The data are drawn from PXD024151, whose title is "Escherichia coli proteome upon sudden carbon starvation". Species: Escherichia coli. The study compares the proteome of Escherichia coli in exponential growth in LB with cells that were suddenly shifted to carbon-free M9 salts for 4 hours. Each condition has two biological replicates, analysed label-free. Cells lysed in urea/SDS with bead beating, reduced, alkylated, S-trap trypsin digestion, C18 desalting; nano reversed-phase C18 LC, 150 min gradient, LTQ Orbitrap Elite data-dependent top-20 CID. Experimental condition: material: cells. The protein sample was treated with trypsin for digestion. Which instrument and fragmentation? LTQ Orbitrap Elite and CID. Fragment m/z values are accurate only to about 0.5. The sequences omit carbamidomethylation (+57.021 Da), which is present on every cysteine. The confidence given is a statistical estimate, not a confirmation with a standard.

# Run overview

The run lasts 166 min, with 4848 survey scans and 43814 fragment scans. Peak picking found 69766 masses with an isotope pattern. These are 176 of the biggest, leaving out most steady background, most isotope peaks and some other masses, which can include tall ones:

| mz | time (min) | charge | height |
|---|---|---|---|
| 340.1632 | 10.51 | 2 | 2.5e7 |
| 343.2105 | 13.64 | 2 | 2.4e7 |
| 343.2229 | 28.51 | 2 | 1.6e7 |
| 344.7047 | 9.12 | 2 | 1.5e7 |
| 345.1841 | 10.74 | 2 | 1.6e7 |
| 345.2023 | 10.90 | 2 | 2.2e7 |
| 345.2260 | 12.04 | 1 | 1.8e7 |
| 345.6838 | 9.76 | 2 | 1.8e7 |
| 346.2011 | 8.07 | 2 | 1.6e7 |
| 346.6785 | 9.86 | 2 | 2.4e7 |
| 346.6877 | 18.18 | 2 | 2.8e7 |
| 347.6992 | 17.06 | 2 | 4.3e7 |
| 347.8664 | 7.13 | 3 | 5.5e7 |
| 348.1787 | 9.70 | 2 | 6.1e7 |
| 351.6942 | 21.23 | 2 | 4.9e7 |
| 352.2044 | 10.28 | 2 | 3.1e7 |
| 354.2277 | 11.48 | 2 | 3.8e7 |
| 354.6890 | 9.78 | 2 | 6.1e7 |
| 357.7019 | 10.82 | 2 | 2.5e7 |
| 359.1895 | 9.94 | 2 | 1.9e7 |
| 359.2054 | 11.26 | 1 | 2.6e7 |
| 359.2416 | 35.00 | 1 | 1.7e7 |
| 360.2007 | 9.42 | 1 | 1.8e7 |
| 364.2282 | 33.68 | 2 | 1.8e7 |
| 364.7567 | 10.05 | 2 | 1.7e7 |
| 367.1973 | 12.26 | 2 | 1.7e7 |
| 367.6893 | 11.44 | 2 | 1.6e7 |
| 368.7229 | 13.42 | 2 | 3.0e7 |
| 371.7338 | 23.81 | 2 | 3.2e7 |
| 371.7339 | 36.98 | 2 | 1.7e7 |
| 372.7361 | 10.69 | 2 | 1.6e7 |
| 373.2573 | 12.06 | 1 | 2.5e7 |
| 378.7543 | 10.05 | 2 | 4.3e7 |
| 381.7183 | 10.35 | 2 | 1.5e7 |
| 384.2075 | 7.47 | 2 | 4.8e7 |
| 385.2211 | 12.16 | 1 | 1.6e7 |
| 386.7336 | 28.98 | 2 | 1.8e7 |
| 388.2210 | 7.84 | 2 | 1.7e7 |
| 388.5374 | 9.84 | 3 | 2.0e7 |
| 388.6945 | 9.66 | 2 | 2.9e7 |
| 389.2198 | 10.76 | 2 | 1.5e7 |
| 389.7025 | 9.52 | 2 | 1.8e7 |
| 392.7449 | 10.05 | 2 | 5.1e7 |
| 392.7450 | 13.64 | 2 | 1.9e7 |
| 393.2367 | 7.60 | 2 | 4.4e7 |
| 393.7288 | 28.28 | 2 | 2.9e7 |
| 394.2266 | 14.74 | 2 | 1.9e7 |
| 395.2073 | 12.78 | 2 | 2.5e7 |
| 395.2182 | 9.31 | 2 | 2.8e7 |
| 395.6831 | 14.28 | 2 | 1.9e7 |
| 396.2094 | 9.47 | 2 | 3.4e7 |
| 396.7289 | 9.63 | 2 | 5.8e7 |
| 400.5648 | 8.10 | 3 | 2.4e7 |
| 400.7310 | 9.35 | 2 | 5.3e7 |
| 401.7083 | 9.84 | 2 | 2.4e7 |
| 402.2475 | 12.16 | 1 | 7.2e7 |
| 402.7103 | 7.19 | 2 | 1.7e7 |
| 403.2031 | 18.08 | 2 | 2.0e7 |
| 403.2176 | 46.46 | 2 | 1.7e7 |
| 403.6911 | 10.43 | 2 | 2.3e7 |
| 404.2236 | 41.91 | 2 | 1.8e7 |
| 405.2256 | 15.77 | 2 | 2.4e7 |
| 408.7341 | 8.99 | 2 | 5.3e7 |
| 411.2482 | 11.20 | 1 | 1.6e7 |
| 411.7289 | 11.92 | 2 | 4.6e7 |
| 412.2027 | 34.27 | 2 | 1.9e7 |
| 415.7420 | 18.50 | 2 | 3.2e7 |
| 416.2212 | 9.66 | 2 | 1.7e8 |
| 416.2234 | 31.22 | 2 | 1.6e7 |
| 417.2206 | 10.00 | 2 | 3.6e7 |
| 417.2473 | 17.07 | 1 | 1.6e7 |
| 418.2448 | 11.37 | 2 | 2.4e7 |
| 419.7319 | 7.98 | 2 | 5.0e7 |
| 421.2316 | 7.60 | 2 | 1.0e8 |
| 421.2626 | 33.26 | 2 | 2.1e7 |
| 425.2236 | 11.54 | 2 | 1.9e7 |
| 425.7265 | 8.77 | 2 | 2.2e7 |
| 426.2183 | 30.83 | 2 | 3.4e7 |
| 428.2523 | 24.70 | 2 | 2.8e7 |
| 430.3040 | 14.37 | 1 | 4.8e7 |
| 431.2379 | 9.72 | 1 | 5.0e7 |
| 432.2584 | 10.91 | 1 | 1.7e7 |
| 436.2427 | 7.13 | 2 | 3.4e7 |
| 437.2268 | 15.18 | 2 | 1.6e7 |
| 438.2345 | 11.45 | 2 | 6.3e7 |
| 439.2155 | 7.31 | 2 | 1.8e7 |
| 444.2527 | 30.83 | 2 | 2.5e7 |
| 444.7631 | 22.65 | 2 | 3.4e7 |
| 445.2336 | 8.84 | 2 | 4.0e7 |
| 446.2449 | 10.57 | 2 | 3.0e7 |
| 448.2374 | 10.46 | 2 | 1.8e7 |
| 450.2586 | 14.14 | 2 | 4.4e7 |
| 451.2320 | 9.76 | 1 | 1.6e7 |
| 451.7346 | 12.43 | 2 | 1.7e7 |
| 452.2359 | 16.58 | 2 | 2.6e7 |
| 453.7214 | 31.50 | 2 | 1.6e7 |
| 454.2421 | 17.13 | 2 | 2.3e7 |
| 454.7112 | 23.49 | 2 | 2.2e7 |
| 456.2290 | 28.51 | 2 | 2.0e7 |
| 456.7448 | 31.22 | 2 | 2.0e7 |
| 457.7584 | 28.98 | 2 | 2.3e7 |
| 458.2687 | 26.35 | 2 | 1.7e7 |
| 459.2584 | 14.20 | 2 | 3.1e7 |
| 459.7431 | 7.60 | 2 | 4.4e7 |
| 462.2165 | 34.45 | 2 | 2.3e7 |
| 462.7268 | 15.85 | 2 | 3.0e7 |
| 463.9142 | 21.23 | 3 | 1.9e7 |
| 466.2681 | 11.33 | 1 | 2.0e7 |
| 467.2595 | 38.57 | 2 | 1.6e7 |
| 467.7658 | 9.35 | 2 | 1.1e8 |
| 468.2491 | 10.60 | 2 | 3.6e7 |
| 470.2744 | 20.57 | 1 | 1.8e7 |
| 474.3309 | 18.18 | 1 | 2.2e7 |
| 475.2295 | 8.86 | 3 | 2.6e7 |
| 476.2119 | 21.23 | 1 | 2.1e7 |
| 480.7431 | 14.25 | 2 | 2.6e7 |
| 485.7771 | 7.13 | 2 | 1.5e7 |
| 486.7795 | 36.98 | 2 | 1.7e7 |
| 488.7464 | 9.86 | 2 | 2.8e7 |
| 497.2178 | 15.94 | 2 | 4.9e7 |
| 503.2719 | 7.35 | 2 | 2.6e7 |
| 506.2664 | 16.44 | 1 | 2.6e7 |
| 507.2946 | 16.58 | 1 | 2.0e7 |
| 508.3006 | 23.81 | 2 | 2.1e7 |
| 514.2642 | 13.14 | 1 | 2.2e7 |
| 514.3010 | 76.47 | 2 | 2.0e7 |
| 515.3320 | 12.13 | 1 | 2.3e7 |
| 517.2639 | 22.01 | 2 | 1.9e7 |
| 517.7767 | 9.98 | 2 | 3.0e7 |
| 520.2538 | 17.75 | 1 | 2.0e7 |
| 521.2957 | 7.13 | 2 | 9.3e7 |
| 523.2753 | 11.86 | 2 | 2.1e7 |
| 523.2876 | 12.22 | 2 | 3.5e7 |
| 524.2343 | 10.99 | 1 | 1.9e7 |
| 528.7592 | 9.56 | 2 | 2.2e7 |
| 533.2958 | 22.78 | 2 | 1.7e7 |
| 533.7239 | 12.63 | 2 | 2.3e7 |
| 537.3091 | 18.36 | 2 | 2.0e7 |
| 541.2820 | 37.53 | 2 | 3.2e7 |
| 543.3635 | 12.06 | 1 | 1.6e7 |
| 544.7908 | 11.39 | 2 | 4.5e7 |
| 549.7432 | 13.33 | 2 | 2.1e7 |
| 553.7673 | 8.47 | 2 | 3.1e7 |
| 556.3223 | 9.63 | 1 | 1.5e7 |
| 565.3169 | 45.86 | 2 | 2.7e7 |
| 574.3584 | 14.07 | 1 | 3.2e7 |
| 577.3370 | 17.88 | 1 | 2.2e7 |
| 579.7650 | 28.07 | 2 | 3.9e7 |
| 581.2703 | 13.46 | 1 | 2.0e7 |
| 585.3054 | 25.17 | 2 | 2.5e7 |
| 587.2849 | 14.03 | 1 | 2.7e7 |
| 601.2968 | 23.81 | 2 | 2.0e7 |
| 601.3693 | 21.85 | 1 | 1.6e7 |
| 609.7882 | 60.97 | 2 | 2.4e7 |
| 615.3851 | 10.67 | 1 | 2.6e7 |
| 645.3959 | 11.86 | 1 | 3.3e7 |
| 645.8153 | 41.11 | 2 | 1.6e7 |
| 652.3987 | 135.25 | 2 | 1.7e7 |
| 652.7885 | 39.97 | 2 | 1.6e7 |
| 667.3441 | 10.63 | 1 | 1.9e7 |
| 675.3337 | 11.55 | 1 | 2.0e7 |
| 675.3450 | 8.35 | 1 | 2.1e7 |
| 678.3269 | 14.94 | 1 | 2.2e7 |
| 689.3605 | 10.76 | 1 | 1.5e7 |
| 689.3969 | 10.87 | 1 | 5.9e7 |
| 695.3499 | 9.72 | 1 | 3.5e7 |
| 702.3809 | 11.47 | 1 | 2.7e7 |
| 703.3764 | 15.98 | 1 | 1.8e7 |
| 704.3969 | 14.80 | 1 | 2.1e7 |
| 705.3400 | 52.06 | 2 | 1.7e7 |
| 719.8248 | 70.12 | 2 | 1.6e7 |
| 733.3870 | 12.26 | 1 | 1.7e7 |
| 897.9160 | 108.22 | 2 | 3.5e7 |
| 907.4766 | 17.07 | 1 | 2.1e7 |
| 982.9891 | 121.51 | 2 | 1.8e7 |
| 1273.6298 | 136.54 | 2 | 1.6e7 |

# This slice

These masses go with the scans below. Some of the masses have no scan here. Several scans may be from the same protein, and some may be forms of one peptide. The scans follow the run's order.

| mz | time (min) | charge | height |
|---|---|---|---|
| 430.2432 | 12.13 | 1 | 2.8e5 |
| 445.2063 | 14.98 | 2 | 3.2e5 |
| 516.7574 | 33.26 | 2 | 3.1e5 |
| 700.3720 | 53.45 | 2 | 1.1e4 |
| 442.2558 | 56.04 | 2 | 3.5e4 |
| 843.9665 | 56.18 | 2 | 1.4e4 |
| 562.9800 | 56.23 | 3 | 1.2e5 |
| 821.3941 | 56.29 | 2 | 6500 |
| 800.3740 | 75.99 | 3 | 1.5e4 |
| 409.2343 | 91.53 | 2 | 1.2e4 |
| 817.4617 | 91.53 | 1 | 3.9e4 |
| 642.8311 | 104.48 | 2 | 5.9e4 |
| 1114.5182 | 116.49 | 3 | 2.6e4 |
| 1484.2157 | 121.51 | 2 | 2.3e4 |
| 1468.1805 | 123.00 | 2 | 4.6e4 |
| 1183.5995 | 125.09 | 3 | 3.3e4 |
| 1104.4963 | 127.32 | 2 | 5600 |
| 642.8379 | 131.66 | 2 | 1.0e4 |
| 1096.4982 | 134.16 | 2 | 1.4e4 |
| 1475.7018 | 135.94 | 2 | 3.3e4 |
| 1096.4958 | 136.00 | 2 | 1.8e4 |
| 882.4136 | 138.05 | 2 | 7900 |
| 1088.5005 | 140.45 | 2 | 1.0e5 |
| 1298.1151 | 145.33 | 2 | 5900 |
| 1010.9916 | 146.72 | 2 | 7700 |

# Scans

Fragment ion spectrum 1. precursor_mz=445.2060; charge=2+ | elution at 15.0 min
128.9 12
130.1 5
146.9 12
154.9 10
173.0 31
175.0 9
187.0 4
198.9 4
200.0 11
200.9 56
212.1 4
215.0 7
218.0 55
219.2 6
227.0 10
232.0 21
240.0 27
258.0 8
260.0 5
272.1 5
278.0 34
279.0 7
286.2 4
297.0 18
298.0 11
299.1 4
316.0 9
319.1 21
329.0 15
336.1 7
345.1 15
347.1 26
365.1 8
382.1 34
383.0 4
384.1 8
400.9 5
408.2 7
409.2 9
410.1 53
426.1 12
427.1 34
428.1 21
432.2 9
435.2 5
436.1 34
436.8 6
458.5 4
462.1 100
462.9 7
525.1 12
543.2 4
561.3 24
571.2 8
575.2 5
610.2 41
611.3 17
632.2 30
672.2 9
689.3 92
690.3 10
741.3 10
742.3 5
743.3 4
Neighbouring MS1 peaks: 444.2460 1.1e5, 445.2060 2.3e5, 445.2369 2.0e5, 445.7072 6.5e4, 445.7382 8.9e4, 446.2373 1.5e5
Peak annotations:
175.0,y(1) +R
232.0,y(2) +G
347.1,y(3) +D
462.1,y(4) +D
575.2,y(5) +L
632.2,y(6) +G
258.0,b(2) +EQ
543.2,b(5) +GLD
215.0,y(2)-NH3
329.0,y(3)-H2O
240.0,b(2)-H2O
297.0,b(3)-H2O
410.1,b(4)-H2O
525.1,b(5)-H2O
436.1,precursor-H2O^2
462.9,y(4) iso1
Candidate: EQGLDDGR
Confidence: near certain
Source protein: ATP-binding protein Uup (uup, P43672)

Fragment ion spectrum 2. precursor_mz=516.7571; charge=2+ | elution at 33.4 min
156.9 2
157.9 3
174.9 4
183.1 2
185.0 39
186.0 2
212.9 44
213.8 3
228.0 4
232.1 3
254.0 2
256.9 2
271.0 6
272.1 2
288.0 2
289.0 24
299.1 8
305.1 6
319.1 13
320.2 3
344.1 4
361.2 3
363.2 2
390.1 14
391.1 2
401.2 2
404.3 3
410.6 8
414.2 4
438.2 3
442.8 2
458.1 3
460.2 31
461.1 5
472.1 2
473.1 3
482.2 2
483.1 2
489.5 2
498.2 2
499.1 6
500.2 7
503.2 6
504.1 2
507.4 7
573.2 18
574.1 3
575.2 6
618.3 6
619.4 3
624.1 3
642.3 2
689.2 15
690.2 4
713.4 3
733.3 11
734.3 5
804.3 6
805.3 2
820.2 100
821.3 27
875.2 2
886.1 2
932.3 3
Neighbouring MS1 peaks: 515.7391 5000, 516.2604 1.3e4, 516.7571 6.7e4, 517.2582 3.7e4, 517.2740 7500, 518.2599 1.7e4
Peak annotations:
363.2,y(3) +SEK
460.2,y(4) +P
575.2,y(5) +D
288.0,y(5)^2
689.2,y(6) +N
820.2,y(7) +M
410.6,y(7)^2
212.9,b(2) +LV
344.1,b(3) +M
458.1,b(4) +N
573.2,b(5) +D
185.0,a(2)
461.1,y(4) iso1
574.1,b(5) iso1
690.2,y(6) iso1
821.3,y(7) iso1
Candidate: LVMNDPSEK
Confidence: near certain
Source protein: ATP-binding protein Uup (uup, P43672)

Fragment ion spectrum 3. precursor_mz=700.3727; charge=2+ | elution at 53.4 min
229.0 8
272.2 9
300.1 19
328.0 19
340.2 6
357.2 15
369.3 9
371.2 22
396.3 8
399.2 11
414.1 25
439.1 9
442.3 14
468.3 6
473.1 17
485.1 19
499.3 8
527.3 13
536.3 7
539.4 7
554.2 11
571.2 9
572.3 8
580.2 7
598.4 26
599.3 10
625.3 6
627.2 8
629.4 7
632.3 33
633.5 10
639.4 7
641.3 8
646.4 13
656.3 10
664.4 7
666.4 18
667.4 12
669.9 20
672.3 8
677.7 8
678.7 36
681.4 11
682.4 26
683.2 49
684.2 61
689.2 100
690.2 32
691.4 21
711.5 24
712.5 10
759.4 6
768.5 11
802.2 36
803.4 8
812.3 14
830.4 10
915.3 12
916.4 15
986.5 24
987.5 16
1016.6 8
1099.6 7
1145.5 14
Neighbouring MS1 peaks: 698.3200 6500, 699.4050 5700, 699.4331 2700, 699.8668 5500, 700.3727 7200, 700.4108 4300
Peak annotations:
632.3,y(6)
689.2,y(7) +G
802.2,y(8) +I
915.3,y(9) +L
986.5,y(10) +A
1099.6,y(11) +I
414.1,b(4)
485.1,b(5) +A
598.4,b(6) +L
711.5,b(7) +I
768.5,b(8) +G
396.3,b(4)-H2O
468.3,b(5)-NH3
580.2,b(6)-H2O
599.3,b(6) iso1
633.5,y(6) iso1
690.2,y(7) iso1
712.5,b(7) iso1
987.5,y(10) iso1
Candidate: GDKIALIGPNGCGK
Confidence: near certain
Source protein: ATP-binding protein Uup (uup, P43672)

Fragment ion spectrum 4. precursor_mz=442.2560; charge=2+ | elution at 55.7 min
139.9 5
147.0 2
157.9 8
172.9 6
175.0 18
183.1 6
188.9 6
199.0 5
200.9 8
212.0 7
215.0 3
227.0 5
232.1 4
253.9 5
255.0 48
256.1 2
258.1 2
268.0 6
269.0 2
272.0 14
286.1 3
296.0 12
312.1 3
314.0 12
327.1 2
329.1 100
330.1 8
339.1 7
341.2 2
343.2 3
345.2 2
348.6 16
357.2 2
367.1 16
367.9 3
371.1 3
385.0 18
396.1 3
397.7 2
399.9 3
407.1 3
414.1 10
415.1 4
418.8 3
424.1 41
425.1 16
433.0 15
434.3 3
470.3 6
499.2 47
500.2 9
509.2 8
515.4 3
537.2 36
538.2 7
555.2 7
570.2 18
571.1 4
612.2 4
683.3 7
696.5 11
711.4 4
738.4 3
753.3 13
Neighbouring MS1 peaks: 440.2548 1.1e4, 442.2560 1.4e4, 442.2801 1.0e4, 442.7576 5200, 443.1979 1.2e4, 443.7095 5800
Peak annotations:
175.0,y(1) +R
232.1,y(2) +G
329.1,y(3) +P
499.2,y(5) +GL
570.2,y(6) +A
683.3,y(7) +L
200.9,b(2) +EA
314.0,b(3) +L
385.0,b(4) +A
555.2,b(6) +GL
312.1,y(3)-NH3
296.0,b(3)-H2O
367.1,b(4)-H2O
424.1,b(5)-H2O
537.2,b(6)-H2O
172.9,a(2)
286.1,a(3)
414.1,a(5)
433.0,precursor-H2O^2
367.9,b(4)-H2O iso1
500.2,y(5) iso1
538.2,b(6)-H2O iso1
571.1,y(6) iso1
Candidate: EALAGLPGR
Confidence: near certain
Source protein: Transcriptional regulatory protein UhpA (uhpA, P0AGA8)

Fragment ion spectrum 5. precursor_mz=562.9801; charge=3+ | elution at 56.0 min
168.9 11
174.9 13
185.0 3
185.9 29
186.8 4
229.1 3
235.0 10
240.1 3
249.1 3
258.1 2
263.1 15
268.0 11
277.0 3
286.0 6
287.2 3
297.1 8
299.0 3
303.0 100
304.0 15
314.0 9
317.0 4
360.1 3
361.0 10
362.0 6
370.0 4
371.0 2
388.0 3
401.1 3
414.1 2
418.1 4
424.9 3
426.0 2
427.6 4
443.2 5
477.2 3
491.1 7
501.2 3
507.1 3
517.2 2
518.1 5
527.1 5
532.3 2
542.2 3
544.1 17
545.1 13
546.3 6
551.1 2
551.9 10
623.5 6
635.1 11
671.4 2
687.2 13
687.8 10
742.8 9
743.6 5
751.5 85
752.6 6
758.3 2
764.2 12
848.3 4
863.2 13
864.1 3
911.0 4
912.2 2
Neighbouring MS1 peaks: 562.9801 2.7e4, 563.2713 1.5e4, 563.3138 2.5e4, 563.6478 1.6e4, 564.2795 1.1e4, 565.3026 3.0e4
Peak annotations:
542.2,y(5)
687.2,y(12)^2
751.5,y(13)^2 +Q
544.1,y(14)^3 +Q
185.9,b(2) +GQ
314.0,b(3) +Q
443.2,b(4) +E
297.1,b(3)-NH3
Candidate: GQQEQYVALKQPAVK
Confidence: near certain
Source protein: ATP-binding protein Uup (uup, P43672)

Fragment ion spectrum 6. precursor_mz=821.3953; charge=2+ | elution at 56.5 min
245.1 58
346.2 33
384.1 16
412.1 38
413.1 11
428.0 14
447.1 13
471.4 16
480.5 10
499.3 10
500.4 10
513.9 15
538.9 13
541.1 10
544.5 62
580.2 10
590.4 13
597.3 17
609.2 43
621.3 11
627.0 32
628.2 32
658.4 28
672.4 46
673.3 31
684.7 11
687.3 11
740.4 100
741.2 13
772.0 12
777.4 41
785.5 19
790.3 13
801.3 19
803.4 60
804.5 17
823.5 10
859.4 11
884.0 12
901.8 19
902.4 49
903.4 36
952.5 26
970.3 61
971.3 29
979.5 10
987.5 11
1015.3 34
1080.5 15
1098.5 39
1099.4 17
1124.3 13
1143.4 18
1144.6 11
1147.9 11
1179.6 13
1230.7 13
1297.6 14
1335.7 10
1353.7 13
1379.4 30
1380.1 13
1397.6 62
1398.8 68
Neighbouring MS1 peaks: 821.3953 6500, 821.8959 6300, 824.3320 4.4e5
Peak annotations:
245.1,y(2) +PE
346.2,y(3) +T
447.1,y(4) +T
544.5,y(5) +P
672.4,y(6) +K
801.3,y(7) +E
902.4,y(8) +T
1015.3,y(9) +L
1143.4,y(10) +Q
1230.7,y(11) +S
412.1,b(3) +[Gln->pyro-Glu]-QYH
499.3,b(4) +S
627.0,b(5) +Q
740.4,b(6) +L
970.3,b(8) +TE
1098.5,b(9) +K
1397.6,b(12) +PTT
609.2,b(5)-H2O
952.5,b(8)-H2O
1080.5,b(9)-H2O
384.1,a(3)
413.1,b(3) iso1
741.2,b(6) iso1
903.4,y(8) iso1
971.3,b(8) iso1
1099.4,b(9) iso1
1144.6,y(10) iso1
1398.8,b(12) iso1
Candidate: [Gln->pyro-Glu]-QYHSQLTEKPTTPE
Confidence: near certain
Source protein: Uncharacterized HTH-type transcriptional regulator YijO (yijO, P32677)

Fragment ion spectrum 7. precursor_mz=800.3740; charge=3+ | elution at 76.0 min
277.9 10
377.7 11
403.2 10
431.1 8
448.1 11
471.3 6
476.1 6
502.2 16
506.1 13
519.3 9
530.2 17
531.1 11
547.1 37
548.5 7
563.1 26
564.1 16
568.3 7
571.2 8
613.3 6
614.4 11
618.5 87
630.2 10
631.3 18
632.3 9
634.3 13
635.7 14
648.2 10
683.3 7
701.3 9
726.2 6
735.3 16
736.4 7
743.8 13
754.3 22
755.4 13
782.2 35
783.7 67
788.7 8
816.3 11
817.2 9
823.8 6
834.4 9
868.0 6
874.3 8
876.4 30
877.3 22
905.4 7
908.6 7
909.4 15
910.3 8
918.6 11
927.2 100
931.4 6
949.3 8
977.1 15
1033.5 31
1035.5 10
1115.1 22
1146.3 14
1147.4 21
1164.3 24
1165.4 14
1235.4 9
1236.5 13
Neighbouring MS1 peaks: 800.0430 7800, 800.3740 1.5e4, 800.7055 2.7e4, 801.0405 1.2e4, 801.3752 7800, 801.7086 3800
Peak annotations:
754.3,y(6)
377.7,y(6)^2
1235.4,y(11)
726.2,y(13)^2 +SE
783.7,y(14)^2 +N
876.4,y(15)^2 +W
1033.5,y(18)^2 +NVT
1115.1,y(19)^2 +Y
743.8,y(19)^3
448.1,b(4)
547.1,b(5) +V
648.2,b(6) +T
834.4,b(7) +W
1035.5,b(9) +NS
1164.3,b(10) +E
431.1,b(4)-NH3
530.2,b(5)-NH3
630.2,b(6)-H2O
816.3,b(7)-H2O
931.4,b(8)-NH3
735.3,b(13)-H2O^2
618.5,y(11)^2 or y(16)^3
631.3,b(11)^2 or b(6)-NH3
927.2,y(16)^2 or b(17)-H2O^2
755.4,y(6) iso1
1165.4,b(10) iso1
Candidate: VAYNVTWNSEPPESAPEHTDR
Confidence: near certain
Source protein: Uncharacterized protein YdiY (ydiY, P76206)

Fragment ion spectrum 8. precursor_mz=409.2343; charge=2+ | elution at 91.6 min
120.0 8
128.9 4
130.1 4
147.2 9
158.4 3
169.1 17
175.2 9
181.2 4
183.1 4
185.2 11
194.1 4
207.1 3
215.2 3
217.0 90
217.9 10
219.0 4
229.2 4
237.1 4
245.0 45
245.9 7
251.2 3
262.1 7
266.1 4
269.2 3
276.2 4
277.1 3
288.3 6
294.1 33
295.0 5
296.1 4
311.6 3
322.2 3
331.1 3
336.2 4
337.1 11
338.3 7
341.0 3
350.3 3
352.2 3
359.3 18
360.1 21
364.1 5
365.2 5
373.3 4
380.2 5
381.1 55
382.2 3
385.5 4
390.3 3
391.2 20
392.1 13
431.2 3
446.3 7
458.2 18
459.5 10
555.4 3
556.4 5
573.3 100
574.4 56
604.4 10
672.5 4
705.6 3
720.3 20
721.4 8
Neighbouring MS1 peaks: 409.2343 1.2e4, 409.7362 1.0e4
Peak annotations:
175.2,y(1) +R
288.3,y(2) +L
359.3,y(3) +A
458.2,y(4) +V
573.3,y(5) +D
720.3,y(6) +F
245.0,b(2) +PF
360.1,b(3) +D
217.0,a(2)
431.2,a(4)
721.4,y(6) iso1
Candidate: PFDVALR
Confidence: near certain
Source protein: Small ribosomal subunit protein bS21 (rpsU, P68681)

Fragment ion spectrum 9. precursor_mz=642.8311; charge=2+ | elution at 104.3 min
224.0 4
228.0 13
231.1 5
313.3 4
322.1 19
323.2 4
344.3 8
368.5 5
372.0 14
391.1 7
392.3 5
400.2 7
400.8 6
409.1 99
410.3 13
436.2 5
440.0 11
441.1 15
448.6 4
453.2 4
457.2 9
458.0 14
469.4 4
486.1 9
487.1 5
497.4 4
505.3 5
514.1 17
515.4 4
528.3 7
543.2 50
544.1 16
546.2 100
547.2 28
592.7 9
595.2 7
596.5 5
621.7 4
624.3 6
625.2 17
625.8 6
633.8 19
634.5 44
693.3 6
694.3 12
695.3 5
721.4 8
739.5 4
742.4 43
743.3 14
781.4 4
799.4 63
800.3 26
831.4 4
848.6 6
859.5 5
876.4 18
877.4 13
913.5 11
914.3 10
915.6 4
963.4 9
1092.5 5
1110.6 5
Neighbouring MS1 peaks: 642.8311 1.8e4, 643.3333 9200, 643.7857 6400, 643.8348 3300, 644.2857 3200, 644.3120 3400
Peak annotations:
322.1,y(2) +FR
409.1,y(3) +S
546.2,y(4) +H
742.4,y(6) +PV
799.4,y(7) +G
400.2,y(7)^2
913.5,y(8) +N
457.2,y(8)^2
486.1,b(4)
543.2,b(5) +G
876.4,b(8) +PVH
963.4,b(9) +S
528.3,y(4)-H2O
781.4,y(7)-H2O
1092.5,b(10)-H2O
231.1,a(2)
372.0,b(3) or y(6)^2
633.8,precursor-H2O^2
544.1,b(5) iso1
547.2,y(4) iso1
743.3,y(6) iso1
800.3,y(7) iso1
877.4,b(8) iso1
Candidate: [Gln->pyro-Glu]-QFLNGPVHSFR
Confidence: near certain
Source protein: Uncharacterized protein YdiY (ydiY, P76206)

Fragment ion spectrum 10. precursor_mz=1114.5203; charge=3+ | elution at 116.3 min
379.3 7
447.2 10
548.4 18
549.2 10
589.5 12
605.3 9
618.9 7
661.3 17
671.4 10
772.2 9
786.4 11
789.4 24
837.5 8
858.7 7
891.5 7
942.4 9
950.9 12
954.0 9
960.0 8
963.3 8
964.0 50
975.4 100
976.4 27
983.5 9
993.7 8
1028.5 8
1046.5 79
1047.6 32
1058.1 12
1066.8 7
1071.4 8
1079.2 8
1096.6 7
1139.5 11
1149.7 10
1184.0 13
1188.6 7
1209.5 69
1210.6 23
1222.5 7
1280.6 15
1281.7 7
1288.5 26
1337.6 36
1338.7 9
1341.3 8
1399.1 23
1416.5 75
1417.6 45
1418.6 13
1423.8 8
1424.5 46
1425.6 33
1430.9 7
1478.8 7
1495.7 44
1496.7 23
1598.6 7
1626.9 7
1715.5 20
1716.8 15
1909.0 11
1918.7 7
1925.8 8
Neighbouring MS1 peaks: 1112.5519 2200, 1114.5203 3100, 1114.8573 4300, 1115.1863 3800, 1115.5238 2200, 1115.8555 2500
Peak annotations:
447.2,y(4)
548.4,y(5) +T
661.3,y(6) +L
789.4,y(7) +Q
975.4,y(8) +W
1046.5,y(9) +A
1209.5,y(10) +Y
605.3,y(10)^2
1280.6,y(11) +A
1337.6,y(12) +G
1424.5,y(13) +S
1495.7,y(14) +A
858.7,y(16)^2 +GY
1925.8,y(18) +PL
963.3,y(18)^2
786.4,b(6)
1288.5,b(11)
1416.5,b(12) +Q
1066.8,b(20)^2
1184.0,b(22)^2 +YA
1341.3,b(24)^2 +WQ
1028.5,y(9)-H2O
1058.1,b(20)-H2O^2
1139.5,b(21)-H2O^2
379.3,a(3)
950.9,b(17)-NH3^2 or b(17)-H2O^2
976.4,y(8) iso1
1047.6,y(9) iso1
1210.6,y(10) iso1
1281.7,y(11) iso1
1338.7,y(12) iso1
1417.6,b(12) iso1
1425.6,y(13) iso1
1496.7,y(14) iso1
Candidate: YDKYTDNASETQPLGYASGAYAWQLTDNAK
Confidence: near certain
Source protein: Uncharacterized protein YdiY (ydiY, P76206)

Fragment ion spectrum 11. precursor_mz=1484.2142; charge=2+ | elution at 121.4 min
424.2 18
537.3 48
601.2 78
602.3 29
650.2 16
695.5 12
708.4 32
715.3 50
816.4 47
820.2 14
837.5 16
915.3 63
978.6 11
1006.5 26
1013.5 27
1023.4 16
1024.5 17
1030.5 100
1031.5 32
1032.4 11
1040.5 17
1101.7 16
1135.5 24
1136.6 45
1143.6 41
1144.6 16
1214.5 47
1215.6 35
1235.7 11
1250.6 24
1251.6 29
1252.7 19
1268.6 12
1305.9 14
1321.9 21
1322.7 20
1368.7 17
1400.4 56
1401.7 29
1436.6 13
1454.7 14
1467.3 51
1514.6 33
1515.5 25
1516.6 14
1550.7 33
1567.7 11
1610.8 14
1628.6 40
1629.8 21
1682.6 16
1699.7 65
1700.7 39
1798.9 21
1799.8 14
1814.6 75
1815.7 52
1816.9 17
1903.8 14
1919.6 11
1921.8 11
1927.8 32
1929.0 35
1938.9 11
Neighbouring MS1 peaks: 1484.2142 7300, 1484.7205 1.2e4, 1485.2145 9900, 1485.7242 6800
Peak annotations:
601.2,y(6)
715.3,y(7) +N
816.4,y(8) +T
915.3,y(9) +V
1030.5,y(10) +D
1143.6,y(11) +I
1214.5,y(12) +A
1400.4,y(14) +GE
1514.6,y(15) +N
1628.6,y(16) +N
1699.7,y(17) +A
1814.6,y(18) +D
1927.8,y(19) +L
1040.5,b(9)
1268.6,b(11) +LD
1567.7,b(14) +ANN
1013.5,y(10)-NH3
1682.6,y(17)-NH3
424.2,b(4)-NH3
537.3,b(5)-NH3
650.2,b(6)-H2O
1023.4,b(9)-NH3
1135.5,b(10)-H2O
1136.6,b(10)-NH3
1250.6,b(11)-H2O
1251.6,b(11)-NH3
1436.6,b(13)-NH3
602.3,y(6) iso1
1031.5,y(10) iso1
1144.6,y(11) iso1
1215.6,y(12) iso1
1252.7,b(11)-NH3 iso1
1515.5,y(15) iso1
1629.8,y(16) iso1
1700.7,y(17) iso1
1815.7,y(18) iso1
Candidate: QQALINGEWLDANNGEAIDVTNPANGDK
Confidence: very likely
Source protein: Succinate-semialdehyde dehydrogenase [NADP(+)] GabD (gabD, P25526)

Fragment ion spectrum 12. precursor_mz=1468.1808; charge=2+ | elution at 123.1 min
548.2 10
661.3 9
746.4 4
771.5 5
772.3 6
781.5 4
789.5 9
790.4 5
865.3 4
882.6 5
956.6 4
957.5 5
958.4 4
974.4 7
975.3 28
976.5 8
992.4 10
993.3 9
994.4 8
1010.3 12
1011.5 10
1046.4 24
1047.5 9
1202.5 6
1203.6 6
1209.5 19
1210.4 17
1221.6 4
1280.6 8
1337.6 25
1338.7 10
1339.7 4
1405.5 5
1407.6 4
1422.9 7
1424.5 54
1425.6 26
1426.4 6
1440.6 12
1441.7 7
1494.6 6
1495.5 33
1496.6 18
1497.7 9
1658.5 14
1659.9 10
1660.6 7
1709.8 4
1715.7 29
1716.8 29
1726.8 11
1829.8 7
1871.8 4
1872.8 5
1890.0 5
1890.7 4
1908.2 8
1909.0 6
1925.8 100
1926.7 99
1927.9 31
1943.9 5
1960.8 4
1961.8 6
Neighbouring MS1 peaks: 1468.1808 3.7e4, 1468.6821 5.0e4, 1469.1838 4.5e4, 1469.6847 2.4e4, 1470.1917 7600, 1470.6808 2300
Against scan 10, the neutral mass is about 406.19 Da lighter. The peaks in common include that scan's y(8), y(9), y(10), y(11), y(12), y(13), y(14) and y(18). Moved by the same mass: that scan's b(12) to 1010.3 (b(9) here).
Peak annotations:
548.2,y(5)
661.3,y(6) +L
789.5,y(7) +Q
975.3,y(8) +W
1046.4,y(9) +A
1209.5,y(10) +Y
1280.6,y(11) +A
1337.6,y(12) +G
1424.5,y(13) +S
1495.5,y(14) +A
1658.5,y(15) +Y
1715.7,y(16) +G
1925.8,y(18) +PL
1221.6,y(23)^2
1010.3,b(9)
1440.6,b(13)
1726.8,b(17)
1960.8,b(19) +YA
772.3,y(7)-NH3
957.5,y(8)-H2O
1407.6,y(13)-NH3
865.3,b(8)-NH3
992.4,b(9)-H2O
1202.5,b(11)-H2O
1494.6,b(14)-NH3
1871.8,b(18)-H2O
790.4,y(7) iso1
976.5,y(8) iso1
1047.5,y(9) iso1
1210.4,y(10) iso1
1338.7,y(12) iso1
1425.6,y(13) iso1
1441.7,b(13) iso1
1496.6,y(14) iso1
1716.8,y(16) iso1
1926.7,y(18) iso1
1961.8,b(19) iso1
Candidate: YTDNASETQPLGYASGAYAWQLTDNAK
Confidence: near certain
Source protein: Uncharacterized protein YdiY (ydiY, P76206)

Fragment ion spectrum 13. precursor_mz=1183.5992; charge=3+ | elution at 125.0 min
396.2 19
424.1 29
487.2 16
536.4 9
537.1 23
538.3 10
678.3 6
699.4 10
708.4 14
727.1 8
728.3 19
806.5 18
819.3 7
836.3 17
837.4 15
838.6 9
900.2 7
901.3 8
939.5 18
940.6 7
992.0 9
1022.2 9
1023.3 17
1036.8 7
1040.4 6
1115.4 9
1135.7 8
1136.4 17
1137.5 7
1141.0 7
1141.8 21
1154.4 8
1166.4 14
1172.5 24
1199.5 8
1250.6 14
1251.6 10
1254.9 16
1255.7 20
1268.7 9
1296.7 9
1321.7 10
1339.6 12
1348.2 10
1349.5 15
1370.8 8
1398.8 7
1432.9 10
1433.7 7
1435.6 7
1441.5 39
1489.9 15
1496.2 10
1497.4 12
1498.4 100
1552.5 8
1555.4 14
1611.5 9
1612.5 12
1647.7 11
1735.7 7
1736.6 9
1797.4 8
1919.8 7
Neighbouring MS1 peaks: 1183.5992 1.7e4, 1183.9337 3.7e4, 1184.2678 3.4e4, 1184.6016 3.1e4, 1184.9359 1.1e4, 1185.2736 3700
Compared with scan 11, this peptide measures about 581.36 Da heavier. Recurring here: scan 11's b(9) and b(11). Shifted by that mass: that scan's y(7) to 1296.7 (y(13) here).
Peak annotations:
487.2,y(5)
728.3,y(7) +KL
1296.7,y(13)
806.5,y(16)^2 +DVT
992.0,y(20)^2
1254.9,y(25)^2
1348.2,y(26)^2 +W
1441.5,y(28)^2 +GE
1498.4,y(29)^2 +N
1611.5,y(31)^2 +LI
1040.4,b(9)
1268.7,b(11) +LD
1339.6,b(12) +A
536.4,b(5)-H2O
708.4,b(7)-NH3
836.3,b(8)-H2O
1135.7,b(10)-H2O
1250.6,b(11)-H2O
1321.7,b(12)-H2O
1435.6,b(13)-H2O
1735.7,b(16)-H2O
699.4,y(14)^2 or y(21)^3
1251.6,b(11)-H2O iso1
Candidate: QQALINGEWLDANNGEAIDVTNPANGDKLGSVPK
Confidence: very likely
Source protein: Succinate-semialdehyde dehydrogenase [NADP(+)] GabD (gabD, P25526)

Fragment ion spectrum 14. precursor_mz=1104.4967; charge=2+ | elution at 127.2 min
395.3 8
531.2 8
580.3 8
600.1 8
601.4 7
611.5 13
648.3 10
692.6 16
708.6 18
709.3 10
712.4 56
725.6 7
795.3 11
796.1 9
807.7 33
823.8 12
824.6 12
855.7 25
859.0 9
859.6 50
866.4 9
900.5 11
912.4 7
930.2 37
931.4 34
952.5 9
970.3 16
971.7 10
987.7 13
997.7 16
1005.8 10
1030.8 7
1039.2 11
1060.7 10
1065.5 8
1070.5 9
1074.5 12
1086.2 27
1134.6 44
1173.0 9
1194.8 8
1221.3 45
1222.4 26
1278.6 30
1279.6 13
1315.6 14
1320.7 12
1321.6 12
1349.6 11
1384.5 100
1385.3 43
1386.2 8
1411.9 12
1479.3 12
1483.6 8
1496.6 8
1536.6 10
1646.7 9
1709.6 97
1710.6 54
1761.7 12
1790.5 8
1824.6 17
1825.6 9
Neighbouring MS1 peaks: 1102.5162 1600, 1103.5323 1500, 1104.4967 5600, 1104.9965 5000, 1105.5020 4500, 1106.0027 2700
Peak annotations:
712.4,y(6)
859.6,y(7) +F
930.2,y(8) +A
1134.6,y(10) +GF
1221.3,y(11) +S
611.5,y(11)^2
1384.5,y(12) +Y
1483.6,y(13) +V
1709.6,y(15) +PE
855.7,y(15)^2
1824.6,y(16) +D
725.6,b(7)
824.6,b(8) +V
987.7,b(9) +Y
1074.5,b(10) +S
1278.6,b(12) +GF
1349.6,b(13) +A
1496.6,b(14) +F
912.4,y(8)-H2O
970.3,b(9)-NH3
1536.6,b(15)-NH3
1222.4,y(11) iso1
1279.6,b(12) iso1
1385.3,y(12) iso1
1710.6,y(15) iso1
1825.6,y(16) iso1
Candidate: NVGIDPEVYSGFAFGM[Oxidation]GM[Oxidation]ER
Confidence: near certain
Source protein: Phenylalanine--tRNA ligase alpha subunit (pheS, P08312)

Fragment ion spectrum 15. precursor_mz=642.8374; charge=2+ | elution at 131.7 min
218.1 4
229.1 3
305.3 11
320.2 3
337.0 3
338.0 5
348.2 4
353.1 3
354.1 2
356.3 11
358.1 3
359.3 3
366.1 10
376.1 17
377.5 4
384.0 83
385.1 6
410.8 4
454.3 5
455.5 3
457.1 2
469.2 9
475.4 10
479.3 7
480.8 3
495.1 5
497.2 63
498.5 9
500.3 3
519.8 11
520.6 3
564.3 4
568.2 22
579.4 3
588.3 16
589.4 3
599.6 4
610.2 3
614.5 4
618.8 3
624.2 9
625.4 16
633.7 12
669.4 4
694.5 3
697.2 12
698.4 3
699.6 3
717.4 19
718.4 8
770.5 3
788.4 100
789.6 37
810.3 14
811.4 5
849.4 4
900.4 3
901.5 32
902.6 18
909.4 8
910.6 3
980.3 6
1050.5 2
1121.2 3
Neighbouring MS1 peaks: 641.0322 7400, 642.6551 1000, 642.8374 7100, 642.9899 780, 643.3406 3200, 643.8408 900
Peak annotations:
218.1,y(2) +AK
305.3,y(3) +S
376.1,y(4) +A
475.4,y(5) +V
588.3,y(6) +L
717.4,y(7) +E
788.4,y(8) +A
901.5,y(9) +L
519.8,y(10)^2 +H
384.0,b(3) +[Formyl]-MSH
497.2,b(4) +L
568.2,b(5) +A
697.2,b(6) +E
810.3,b(7) +L
909.4,b(8) +V
980.3,b(9) +A
358.1,y(4)-H2O
229.1,b(2)-H2O
366.1,b(3)-H2O
479.3,b(4)-H2O
469.2,a(4)
633.7,precursor-H2O^2
385.1,b(3) iso1
589.4,y(6) iso1
698.4,b(6) iso1
718.4,y(7) iso1
789.6,y(8) iso1
811.4,b(7) iso1
902.6,y(9) iso1
910.6,b(8) iso1
Candidate: [Formyl]-MSHLAELVASAK
Confidence: very likely
Source protein: Phenylalanine--tRNA ligase alpha subunit (pheS, P08312)

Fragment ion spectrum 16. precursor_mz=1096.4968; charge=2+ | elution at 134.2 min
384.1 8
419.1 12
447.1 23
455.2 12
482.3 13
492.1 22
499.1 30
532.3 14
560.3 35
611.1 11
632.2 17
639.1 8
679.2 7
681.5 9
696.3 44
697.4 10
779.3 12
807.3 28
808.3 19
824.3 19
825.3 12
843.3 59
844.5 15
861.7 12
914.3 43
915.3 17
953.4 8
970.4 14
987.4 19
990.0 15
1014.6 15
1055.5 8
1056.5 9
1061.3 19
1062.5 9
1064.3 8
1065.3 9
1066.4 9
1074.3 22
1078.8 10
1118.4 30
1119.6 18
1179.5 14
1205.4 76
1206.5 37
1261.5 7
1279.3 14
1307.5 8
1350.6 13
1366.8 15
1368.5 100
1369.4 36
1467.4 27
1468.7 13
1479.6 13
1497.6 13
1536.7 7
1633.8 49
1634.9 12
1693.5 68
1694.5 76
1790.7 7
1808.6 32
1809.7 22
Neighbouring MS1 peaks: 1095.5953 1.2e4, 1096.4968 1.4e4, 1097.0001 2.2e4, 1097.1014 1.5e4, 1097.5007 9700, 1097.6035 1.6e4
Against scan 14, the neutral mass is about 16.00 Da lighter. Recurring here: scan 14's b(8), b(9) and b(10). Shifted by that mass: scan 14's y(6) to 696.3, y(7) to 843.3, y(8) to 914.3, y(10) to 1118.4, y(11) to 1205.4.
Peak annotations:
492.1,y(4)
639.1,y(5) +M[Oxidation]
696.3,y(6) +G
843.3,y(7) +F
914.3,y(8) +A
1061.3,y(9) +F
1118.4,y(10) +G
1205.4,y(11) +S
1368.5,y(12) +Y
1467.4,y(13) +V
1693.5,y(15) +PE
1808.6,y(16) +D
990.0,y(18)^2 +GI
384.1,b(4)
499.1,b(5) +D
824.3,b(8) +PEV
987.4,b(9) +Y
1074.3,b(10) +S
679.2,y(6)-NH3
1790.7,y(16)-H2O
482.3,b(5)-NH3
807.3,b(8)-NH3
970.4,b(9)-NH3
1056.5,b(10)-H2O
1261.5,b(12)-NH3
1479.6,b(14)-NH3
1536.7,b(15)-NH3
697.4,y(6) iso1
808.3,b(8)-NH3 iso1
825.3,b(8) iso1
915.3,y(8) iso1
1206.5,y(11) iso1
1369.4,y(12) iso1
1694.5,y(15) iso1
1809.7,y(16) iso1
Candidate: NVGIDPEVYSGFAFGM[Oxidation]GMER
Confidence: likely
Close rivals: NVGIDPEVYSGFAFGMGM[Oxidation]ER - long shot
Source protein: Phenylalanine--tRNA ligase alpha subunit (pheS, P08312)

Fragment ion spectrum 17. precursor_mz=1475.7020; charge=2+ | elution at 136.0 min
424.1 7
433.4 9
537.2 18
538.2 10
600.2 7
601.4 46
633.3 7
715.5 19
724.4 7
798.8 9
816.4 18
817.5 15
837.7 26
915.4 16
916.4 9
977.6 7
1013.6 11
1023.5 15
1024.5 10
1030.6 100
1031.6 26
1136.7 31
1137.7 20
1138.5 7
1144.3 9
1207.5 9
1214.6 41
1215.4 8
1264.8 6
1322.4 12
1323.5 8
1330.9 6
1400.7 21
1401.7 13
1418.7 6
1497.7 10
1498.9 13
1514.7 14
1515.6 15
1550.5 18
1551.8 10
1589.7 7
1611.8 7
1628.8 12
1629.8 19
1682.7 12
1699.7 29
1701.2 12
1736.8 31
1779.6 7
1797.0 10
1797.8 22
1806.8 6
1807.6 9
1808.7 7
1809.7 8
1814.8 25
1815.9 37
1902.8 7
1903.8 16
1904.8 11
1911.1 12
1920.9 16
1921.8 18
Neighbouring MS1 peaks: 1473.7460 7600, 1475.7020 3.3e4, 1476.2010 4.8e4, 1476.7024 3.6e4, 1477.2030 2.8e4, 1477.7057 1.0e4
Compared with scan 11, this peptide measures about 17.02 Da lighter. The peaks in common include scan 11's y(9), y(10), y(12), y(14), y(15), y(16), y(17) and y(18). Shifted by that mass: that scan's b(9) to 1023.5.
Peak annotations:
433.4,y(4)
601.4,y(6) +PA
715.5,y(7) +N
816.4,y(8) +T
915.4,y(9) +V
1030.6,y(10) +D
1214.6,y(12) +AI
1400.7,y(14) +GE
1514.7,y(15) +N
1628.8,y(16) +N
1699.7,y(17) +A
1814.8,y(18) +D
1207.5,y(23)^2
424.1,b(4)
537.2,b(5) +I
1023.5,b(9)
1136.7,b(10) +L
1736.8,b(16)
1920.9,b(18) +AI
1013.6,y(10)-NH3
1497.7,y(15)-NH3
1611.8,y(16)-NH3
1682.7,y(17)-NH3
1797.8,y(18)-NH3
633.3,b(6)-H2O
1418.7,b(13)-H2O
1589.7,b(15)-H2O
1902.8,b(18)-H2O
1903.8,b(18)-NH3
916.4,y(9) iso1
1024.5,b(9) iso1
1031.6,y(10) iso1
1137.7,b(10) iso1
1401.7,y(14) iso1
1515.6,y(15) iso1
1904.8,b(18)-NH3 iso1
1921.8,b(18) iso1
Candidate: [Gln->pyro-Glu]-QQALINGEWLDANNGEAIDVTNPANGDK
Confidence: near certain
Source protein: Succinate-semialdehyde dehydrogenase [NADP(+)] GabD (gabD, P25526)

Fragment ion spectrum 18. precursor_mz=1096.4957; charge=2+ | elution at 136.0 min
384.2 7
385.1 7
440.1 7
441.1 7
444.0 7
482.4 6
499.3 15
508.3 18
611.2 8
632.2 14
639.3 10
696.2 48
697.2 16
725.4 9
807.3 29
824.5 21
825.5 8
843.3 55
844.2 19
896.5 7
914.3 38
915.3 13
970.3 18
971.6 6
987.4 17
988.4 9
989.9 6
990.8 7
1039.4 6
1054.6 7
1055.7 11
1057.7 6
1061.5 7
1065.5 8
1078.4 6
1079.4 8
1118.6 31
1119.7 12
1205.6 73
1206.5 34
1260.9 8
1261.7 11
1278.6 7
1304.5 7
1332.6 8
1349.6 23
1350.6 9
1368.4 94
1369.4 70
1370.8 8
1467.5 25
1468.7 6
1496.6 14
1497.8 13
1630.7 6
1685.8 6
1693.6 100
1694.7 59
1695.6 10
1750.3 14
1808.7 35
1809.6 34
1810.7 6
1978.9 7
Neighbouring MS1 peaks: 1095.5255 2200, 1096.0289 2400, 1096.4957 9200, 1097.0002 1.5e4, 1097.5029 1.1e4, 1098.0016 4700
Against scan 14, this peptide measures about 16.00 Da lighter. Recurring here: that scan's b(8), b(9), b(12), b(13) and b(14). Moved by the same mass: scan 14's y(6) to 696.2, y(7) to 843.3, y(8) to 914.3, y(10) to 1118.6, y(11) to 1205.6.
Peak annotations:
508.3,y(4)
639.3,y(5) +M
696.2,y(6) +G
843.3,y(7) +F
914.3,y(8) +A
1061.5,y(9) +F
1118.6,y(10) +G
1205.6,y(11) +S
1368.4,y(12) +Y
1467.5,y(13) +V
1693.6,y(15) +PE
1808.7,y(16) +D
1978.9,y(18) +GI
989.9,y(18)^2
1039.4,y(19)^2 +V
384.2,b(4)
499.3,b(5) +D
824.5,b(8) +PEV
987.4,b(9) +Y
1278.6,b(12) +SGF
1349.6,b(13) +A
1496.6,b(14) +F
807.3,b(8)-NH3
970.3,b(9)-NH3
1332.6,b(13)-NH3
725.4,b(7) or y(13)-H2O^2
825.5,b(8) iso1
844.2,y(7) iso1
915.3,y(8) iso1
988.4,b(9) iso1
1119.7,y(10) iso1
1206.5,y(11) iso1
1350.6,b(13) iso1
1369.4,y(12) iso1
1694.7,y(15) iso1
1809.6,y(16) iso1
Candidate: NVGIDPEVYSGFAFGMGM[Oxidation]ER
Confidence: very likely
Close rivals: NVGIDPEVYSGFAFGM[Oxidation]GMER - long shot
Source protein: Phenylalanine--tRNA ligase alpha subunit (pheS, P08312)

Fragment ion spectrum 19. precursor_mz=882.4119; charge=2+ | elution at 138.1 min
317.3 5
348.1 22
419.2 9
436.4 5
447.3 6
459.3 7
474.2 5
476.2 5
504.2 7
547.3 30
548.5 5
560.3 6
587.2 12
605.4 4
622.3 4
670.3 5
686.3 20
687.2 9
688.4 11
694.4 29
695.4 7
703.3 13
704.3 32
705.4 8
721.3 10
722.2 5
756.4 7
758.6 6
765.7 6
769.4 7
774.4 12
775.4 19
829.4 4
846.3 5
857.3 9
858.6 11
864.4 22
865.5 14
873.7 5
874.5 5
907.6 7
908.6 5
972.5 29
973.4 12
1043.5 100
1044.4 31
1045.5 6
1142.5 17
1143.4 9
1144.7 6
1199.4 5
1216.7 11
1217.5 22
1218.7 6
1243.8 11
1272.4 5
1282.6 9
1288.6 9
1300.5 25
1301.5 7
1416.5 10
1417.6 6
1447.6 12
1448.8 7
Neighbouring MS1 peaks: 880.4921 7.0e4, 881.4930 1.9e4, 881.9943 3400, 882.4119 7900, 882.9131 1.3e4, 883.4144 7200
Peak annotations:
348.1,y(3) +SNK
476.2,y(4) +Q
547.3,y(5) +A
694.4,y(6) +F
857.3,y(7) +Y
972.5,y(8) +D
1043.5,y(9) +A
1142.5,y(10) +V
1243.8,y(11) +T
1300.5,y(12) +G
1447.6,y(13) +F
317.3,b(3) +ANM
622.3,b(6) +FGT
721.3,b(7) +V
907.6,b(9) +AD
1217.5,b(11) +YF
1288.6,b(12) +A
1416.5,b(13) +Q
459.3,y(4)-NH3
1282.6,y(12)-H2O
447.3,b(4)-NH3
504.2,b(5)-NH3
605.4,b(6)-NH3
703.3,b(7)-H2O
704.3,b(7)-NH3
774.4,b(8)-H2O
775.4,b(8)-NH3
1199.4,b(11)-H2O
436.4,a(4)
695.4,y(6) iso1
705.4,b(7)-NH3 iso1
722.2,b(7) iso1
973.4,y(8) iso1
1044.4,y(9) iso1
1143.4,y(10) iso1
1218.7,b(11) iso1
1301.5,y(12) iso1
1417.6,b(13) iso1
Candidate: ANMFGTVADYFAQSNK
Confidence: near certain
Source protein: 5-keto-4-deoxy-D-glucarate aldolase (garL, Q8XAE3)

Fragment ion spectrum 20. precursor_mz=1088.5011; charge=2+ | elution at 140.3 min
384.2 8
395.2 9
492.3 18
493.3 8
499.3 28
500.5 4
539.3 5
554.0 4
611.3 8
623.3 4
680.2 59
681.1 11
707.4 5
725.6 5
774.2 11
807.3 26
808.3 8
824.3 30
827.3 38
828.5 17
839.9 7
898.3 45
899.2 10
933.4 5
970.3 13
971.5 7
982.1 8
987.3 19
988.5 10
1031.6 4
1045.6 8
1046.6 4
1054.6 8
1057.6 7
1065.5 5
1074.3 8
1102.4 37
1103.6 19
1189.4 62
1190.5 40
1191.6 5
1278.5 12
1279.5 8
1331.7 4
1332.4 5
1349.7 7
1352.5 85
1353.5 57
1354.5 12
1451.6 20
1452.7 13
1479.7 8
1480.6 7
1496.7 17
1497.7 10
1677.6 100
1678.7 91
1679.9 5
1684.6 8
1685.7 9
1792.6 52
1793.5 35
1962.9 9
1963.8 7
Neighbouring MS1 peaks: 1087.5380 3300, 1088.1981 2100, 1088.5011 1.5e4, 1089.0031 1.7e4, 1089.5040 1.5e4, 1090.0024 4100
Relative to scan 18, the neutral mass is about 15.99 Da lighter. Recurring here: scan 18's b(4), b(5), b(8), b(9), b(12), b(13) and b(14). Shifted by that mass: that scan's y(4) to 492.3, y(5) to 623.3, y(6) to 680.2, y(7) to 827.3, y(8) to 898.3.
Peak annotations:
492.3,y(4)
623.3,y(5) +M
680.2,y(6) +G
827.3,y(7) +F
898.3,y(8) +A
1045.6,y(9) +F
1102.4,y(10) +G
1189.4,y(11) +S
1352.5,y(12) +Y
1451.6,y(13) +V
1677.6,y(15) +PE
1792.6,y(16) +D
1962.9,y(18) +GI
982.1,y(18)^2
1031.6,y(19)^2 +V
384.2,b(4)
499.3,b(5) +D
824.3,b(8) +PEV
987.3,b(9) +Y
1074.3,b(10) +S
1278.5,b(12) +GF
1349.7,b(13) +A
1496.7,b(14) +F
1684.6,b(16) +GM
707.4,b(7)-H2O
807.3,b(8)-NH3
970.3,b(9)-NH3
1057.6,b(10)-NH3
1331.7,b(13)-H2O
1332.4,b(13)-NH3
1479.7,b(14)-NH3
493.3,y(4) iso1
681.1,y(6) iso1
808.3,b(8)-NH3 iso1
828.5,y(7) iso1
899.2,y(8) iso1
1046.6,y(9) iso1
1190.5,y(11) iso1
1279.5,b(12) iso1
1353.5,y(12) iso1
1452.7,y(13) iso1
1480.6,b(14)-NH3 iso1
1497.7,b(14) iso1
1678.7,y(15) iso1
1685.7,b(16) iso1
1793.5,y(16) iso1
1963.8,y(18) iso1
Candidate: NVGIDPEVYSGFAFGMGMER
Confidence: near certain
Source protein: Phenylalanine--tRNA ligase alpha subunit (pheS, P08312)

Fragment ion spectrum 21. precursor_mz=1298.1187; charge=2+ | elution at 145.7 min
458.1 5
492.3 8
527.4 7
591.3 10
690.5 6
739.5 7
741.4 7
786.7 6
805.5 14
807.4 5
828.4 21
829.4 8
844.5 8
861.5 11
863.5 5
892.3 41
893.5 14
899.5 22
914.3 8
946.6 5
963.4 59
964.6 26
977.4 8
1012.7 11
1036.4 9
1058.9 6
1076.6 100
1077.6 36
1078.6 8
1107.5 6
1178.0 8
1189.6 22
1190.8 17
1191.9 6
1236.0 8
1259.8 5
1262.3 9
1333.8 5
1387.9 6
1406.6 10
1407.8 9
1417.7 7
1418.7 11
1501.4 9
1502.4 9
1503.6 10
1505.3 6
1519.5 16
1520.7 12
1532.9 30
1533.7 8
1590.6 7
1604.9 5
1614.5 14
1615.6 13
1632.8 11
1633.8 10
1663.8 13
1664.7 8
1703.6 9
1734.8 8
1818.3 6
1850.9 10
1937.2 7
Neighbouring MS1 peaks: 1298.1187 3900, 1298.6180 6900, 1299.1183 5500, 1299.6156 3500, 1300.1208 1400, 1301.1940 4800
Peak annotations:
492.3,y(4)
591.3,y(5) +V
690.5,y(6) +V
805.5,y(7) +D
892.3,y(8) +S
963.4,y(9) +A
1076.6,y(10) +L
1189.6,y(11) +I
1417.7,y(13) +DI
1532.9,y(14) +D
1663.8,y(15) +M
1734.8,y(16) +A
861.5,b(8)
1406.6,b(13)
1519.5,b(14) +I
1632.8,b(15) +L
1703.6,b(16) +A
946.6,y(9)-NH3
844.5,b(8)-NH3
914.3,b(9)-H2O
1614.5,b(15)-H2O
1604.9,a(15)
1077.6,y(10) iso1
1190.8,y(11) iso1
1520.7,b(14) iso1
1533.7,y(14) iso1
1615.6,b(15)-H2O iso1
1633.8,b(15) iso1
1664.7,y(15) iso1
Candidate: AEAVCSQDAMDDIILASDVVM[Oxidation]VAR
Confidence: near certain
Source protein: Pyruvate kinase II (pykA, P21599)

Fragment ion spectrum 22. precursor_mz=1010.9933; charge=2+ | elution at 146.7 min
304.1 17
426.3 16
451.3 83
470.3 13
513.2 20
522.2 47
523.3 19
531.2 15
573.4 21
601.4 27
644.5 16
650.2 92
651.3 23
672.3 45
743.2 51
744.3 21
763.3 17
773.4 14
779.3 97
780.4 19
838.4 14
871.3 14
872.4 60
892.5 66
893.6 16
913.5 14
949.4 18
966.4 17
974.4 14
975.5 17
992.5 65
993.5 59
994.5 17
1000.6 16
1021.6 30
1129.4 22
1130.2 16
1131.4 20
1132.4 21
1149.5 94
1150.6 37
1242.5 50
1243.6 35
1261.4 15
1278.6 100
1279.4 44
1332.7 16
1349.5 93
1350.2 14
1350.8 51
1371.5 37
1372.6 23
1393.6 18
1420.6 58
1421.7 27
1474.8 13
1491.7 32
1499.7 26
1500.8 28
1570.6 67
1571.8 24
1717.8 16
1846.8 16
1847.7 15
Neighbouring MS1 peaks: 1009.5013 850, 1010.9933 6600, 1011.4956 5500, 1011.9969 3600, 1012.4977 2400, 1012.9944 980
Peak annotations:
304.1,y(2) +ER
451.3,y(3) +F
522.2,y(4) +A
650.2,y(5) +Q
779.3,y(6) +E
892.5,y(7) +L
1021.6,y(8) +E
1149.5,y(9) +Q
1278.6,y(10) +E
1349.5,y(11) +A
1420.6,y(12) +A
1491.7,y(13) +A
601.4,b(6)
672.3,b(7) +A
743.2,b(8) +A
872.4,b(9) +E
1000.6,b(10) +Q
1129.4,b(11) +E
1242.5,b(12) +L
1371.5,b(13) +E
1499.7,b(14) +Q
1570.6,b(15) +A
1717.8,b(16) +F
1846.8,b(17) +E
1131.4,y(9)-H2O
1132.4,y(9)-NH3
1261.4,y(10)-NH3
573.4,a(6)
644.5,a(7)
523.3,y(4) iso1
651.3,y(5) iso1
744.3,b(8) iso1
780.4,y(6) iso1
893.6,y(7) iso1
1150.6,y(9) iso1
1243.6,b(12) iso1
1372.6,b(13) iso1
1421.7,y(12) iso1
1500.8,b(14) iso1
1571.8,b(15) iso1
1847.7,b(17) iso1
Candidate: VLADMAAAEQELEQAFER
Confidence: near certain
Source protein: ATP-binding protein Uup (uup, P43672)

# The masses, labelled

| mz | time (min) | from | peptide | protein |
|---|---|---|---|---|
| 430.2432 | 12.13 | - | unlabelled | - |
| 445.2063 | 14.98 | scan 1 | EQGLDDGR | uup |
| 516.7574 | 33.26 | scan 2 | LVMNDPSEK | uup |
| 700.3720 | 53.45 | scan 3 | GDKIALIGPNGCGK | uup |
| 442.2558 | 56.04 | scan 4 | EALAGLPGR | uhpA |
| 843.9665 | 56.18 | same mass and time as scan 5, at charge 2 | GQQEQYVALKQPAVK | uup |
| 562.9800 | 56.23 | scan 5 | GQQEQYVALKQPAVK | uup |
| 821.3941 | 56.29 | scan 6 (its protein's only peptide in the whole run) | [Gln->pyro-Glu]-QYHSQLTEKPTTPE | yijO (rests on one peptide) |
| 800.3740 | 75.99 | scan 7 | VAYNVTWNSEPPESAPEHTDR | ydiY |
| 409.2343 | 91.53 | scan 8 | PFDVALR | rpsU |
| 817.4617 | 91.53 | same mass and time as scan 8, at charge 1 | PFDVALR | rpsU |
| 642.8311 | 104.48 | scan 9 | [Gln->pyro-Glu]-QFLNGPVHSFR | ydiY |
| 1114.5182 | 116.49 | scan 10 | YDKYTDNASETQPLGYASGAYAWQLTDNAK | ydiY |
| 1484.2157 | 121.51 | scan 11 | QQALINGEWLDANNGEAIDVTNPANGDK | gabD |
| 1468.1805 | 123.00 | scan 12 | YTDNASETQPLGYASGAYAWQLTDNAK | ydiY |
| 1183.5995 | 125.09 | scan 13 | QQALINGEWLDANNGEAIDVTNPANGDKLGSVPK | gabD |
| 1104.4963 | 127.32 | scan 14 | NVGIDPEVYSGFAFGM[Oxidation]GM[Oxidation]ER | pheS |
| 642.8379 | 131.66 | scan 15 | [Formyl]-MSHLAELVASAK | pheS |
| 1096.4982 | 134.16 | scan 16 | NVGIDPEVYSGFAFGM[Oxidation]GMER (site uncertain) | pheS |
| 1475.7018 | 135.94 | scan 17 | [Gln->pyro-Glu]-QQALINGEWLDANNGEAIDVTNPANGDK | gabD |
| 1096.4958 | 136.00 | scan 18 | NVGIDPEVYSGFAFGMGM[Oxidation]ER (site uncertain) | pheS |
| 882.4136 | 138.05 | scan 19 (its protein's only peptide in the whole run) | ANMFGTVADYFAQSNK | garL (rests on one peptide) |
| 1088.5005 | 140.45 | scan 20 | NVGIDPEVYSGFAFGMGMER | pheS |
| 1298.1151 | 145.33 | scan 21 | AEAVCSQDAMDDIILASDVVM[Oxidation]VAR | pykA |
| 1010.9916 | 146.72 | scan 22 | VLADMAAAEQELEQAFER | uup |

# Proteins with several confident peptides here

- Scans 1, 2, 3, 5 and 22: 5 peptides of ATP-binding protein Uup (uup, P43672). These scans cover residues 52-59, 107-115, 345-358, 528-542 and 607-624 of its 635 residues.
- Scans 7, 9, 10 and 12: 4 peptides of Uncharacterized protein YdiY (ydiY, P76206). These scans cover residues 141-151, 160-189 and 222-242 of its 252 residues.
- Scans 11, 13 and 17: 2 peptides of Succinate-semialdehyde dehydrogenase [NADP(+)] GabD (gabD, P25526). These scans cover residues 11-44 of its 482 residues.
- Scans 14, 15, 16, 18 and 20: 2 peptides of Phenylalanine--tRNA ligase alpha subunit (pheS, P08312). These scans cover residues 1-12 and 282-301 of its 327 residues.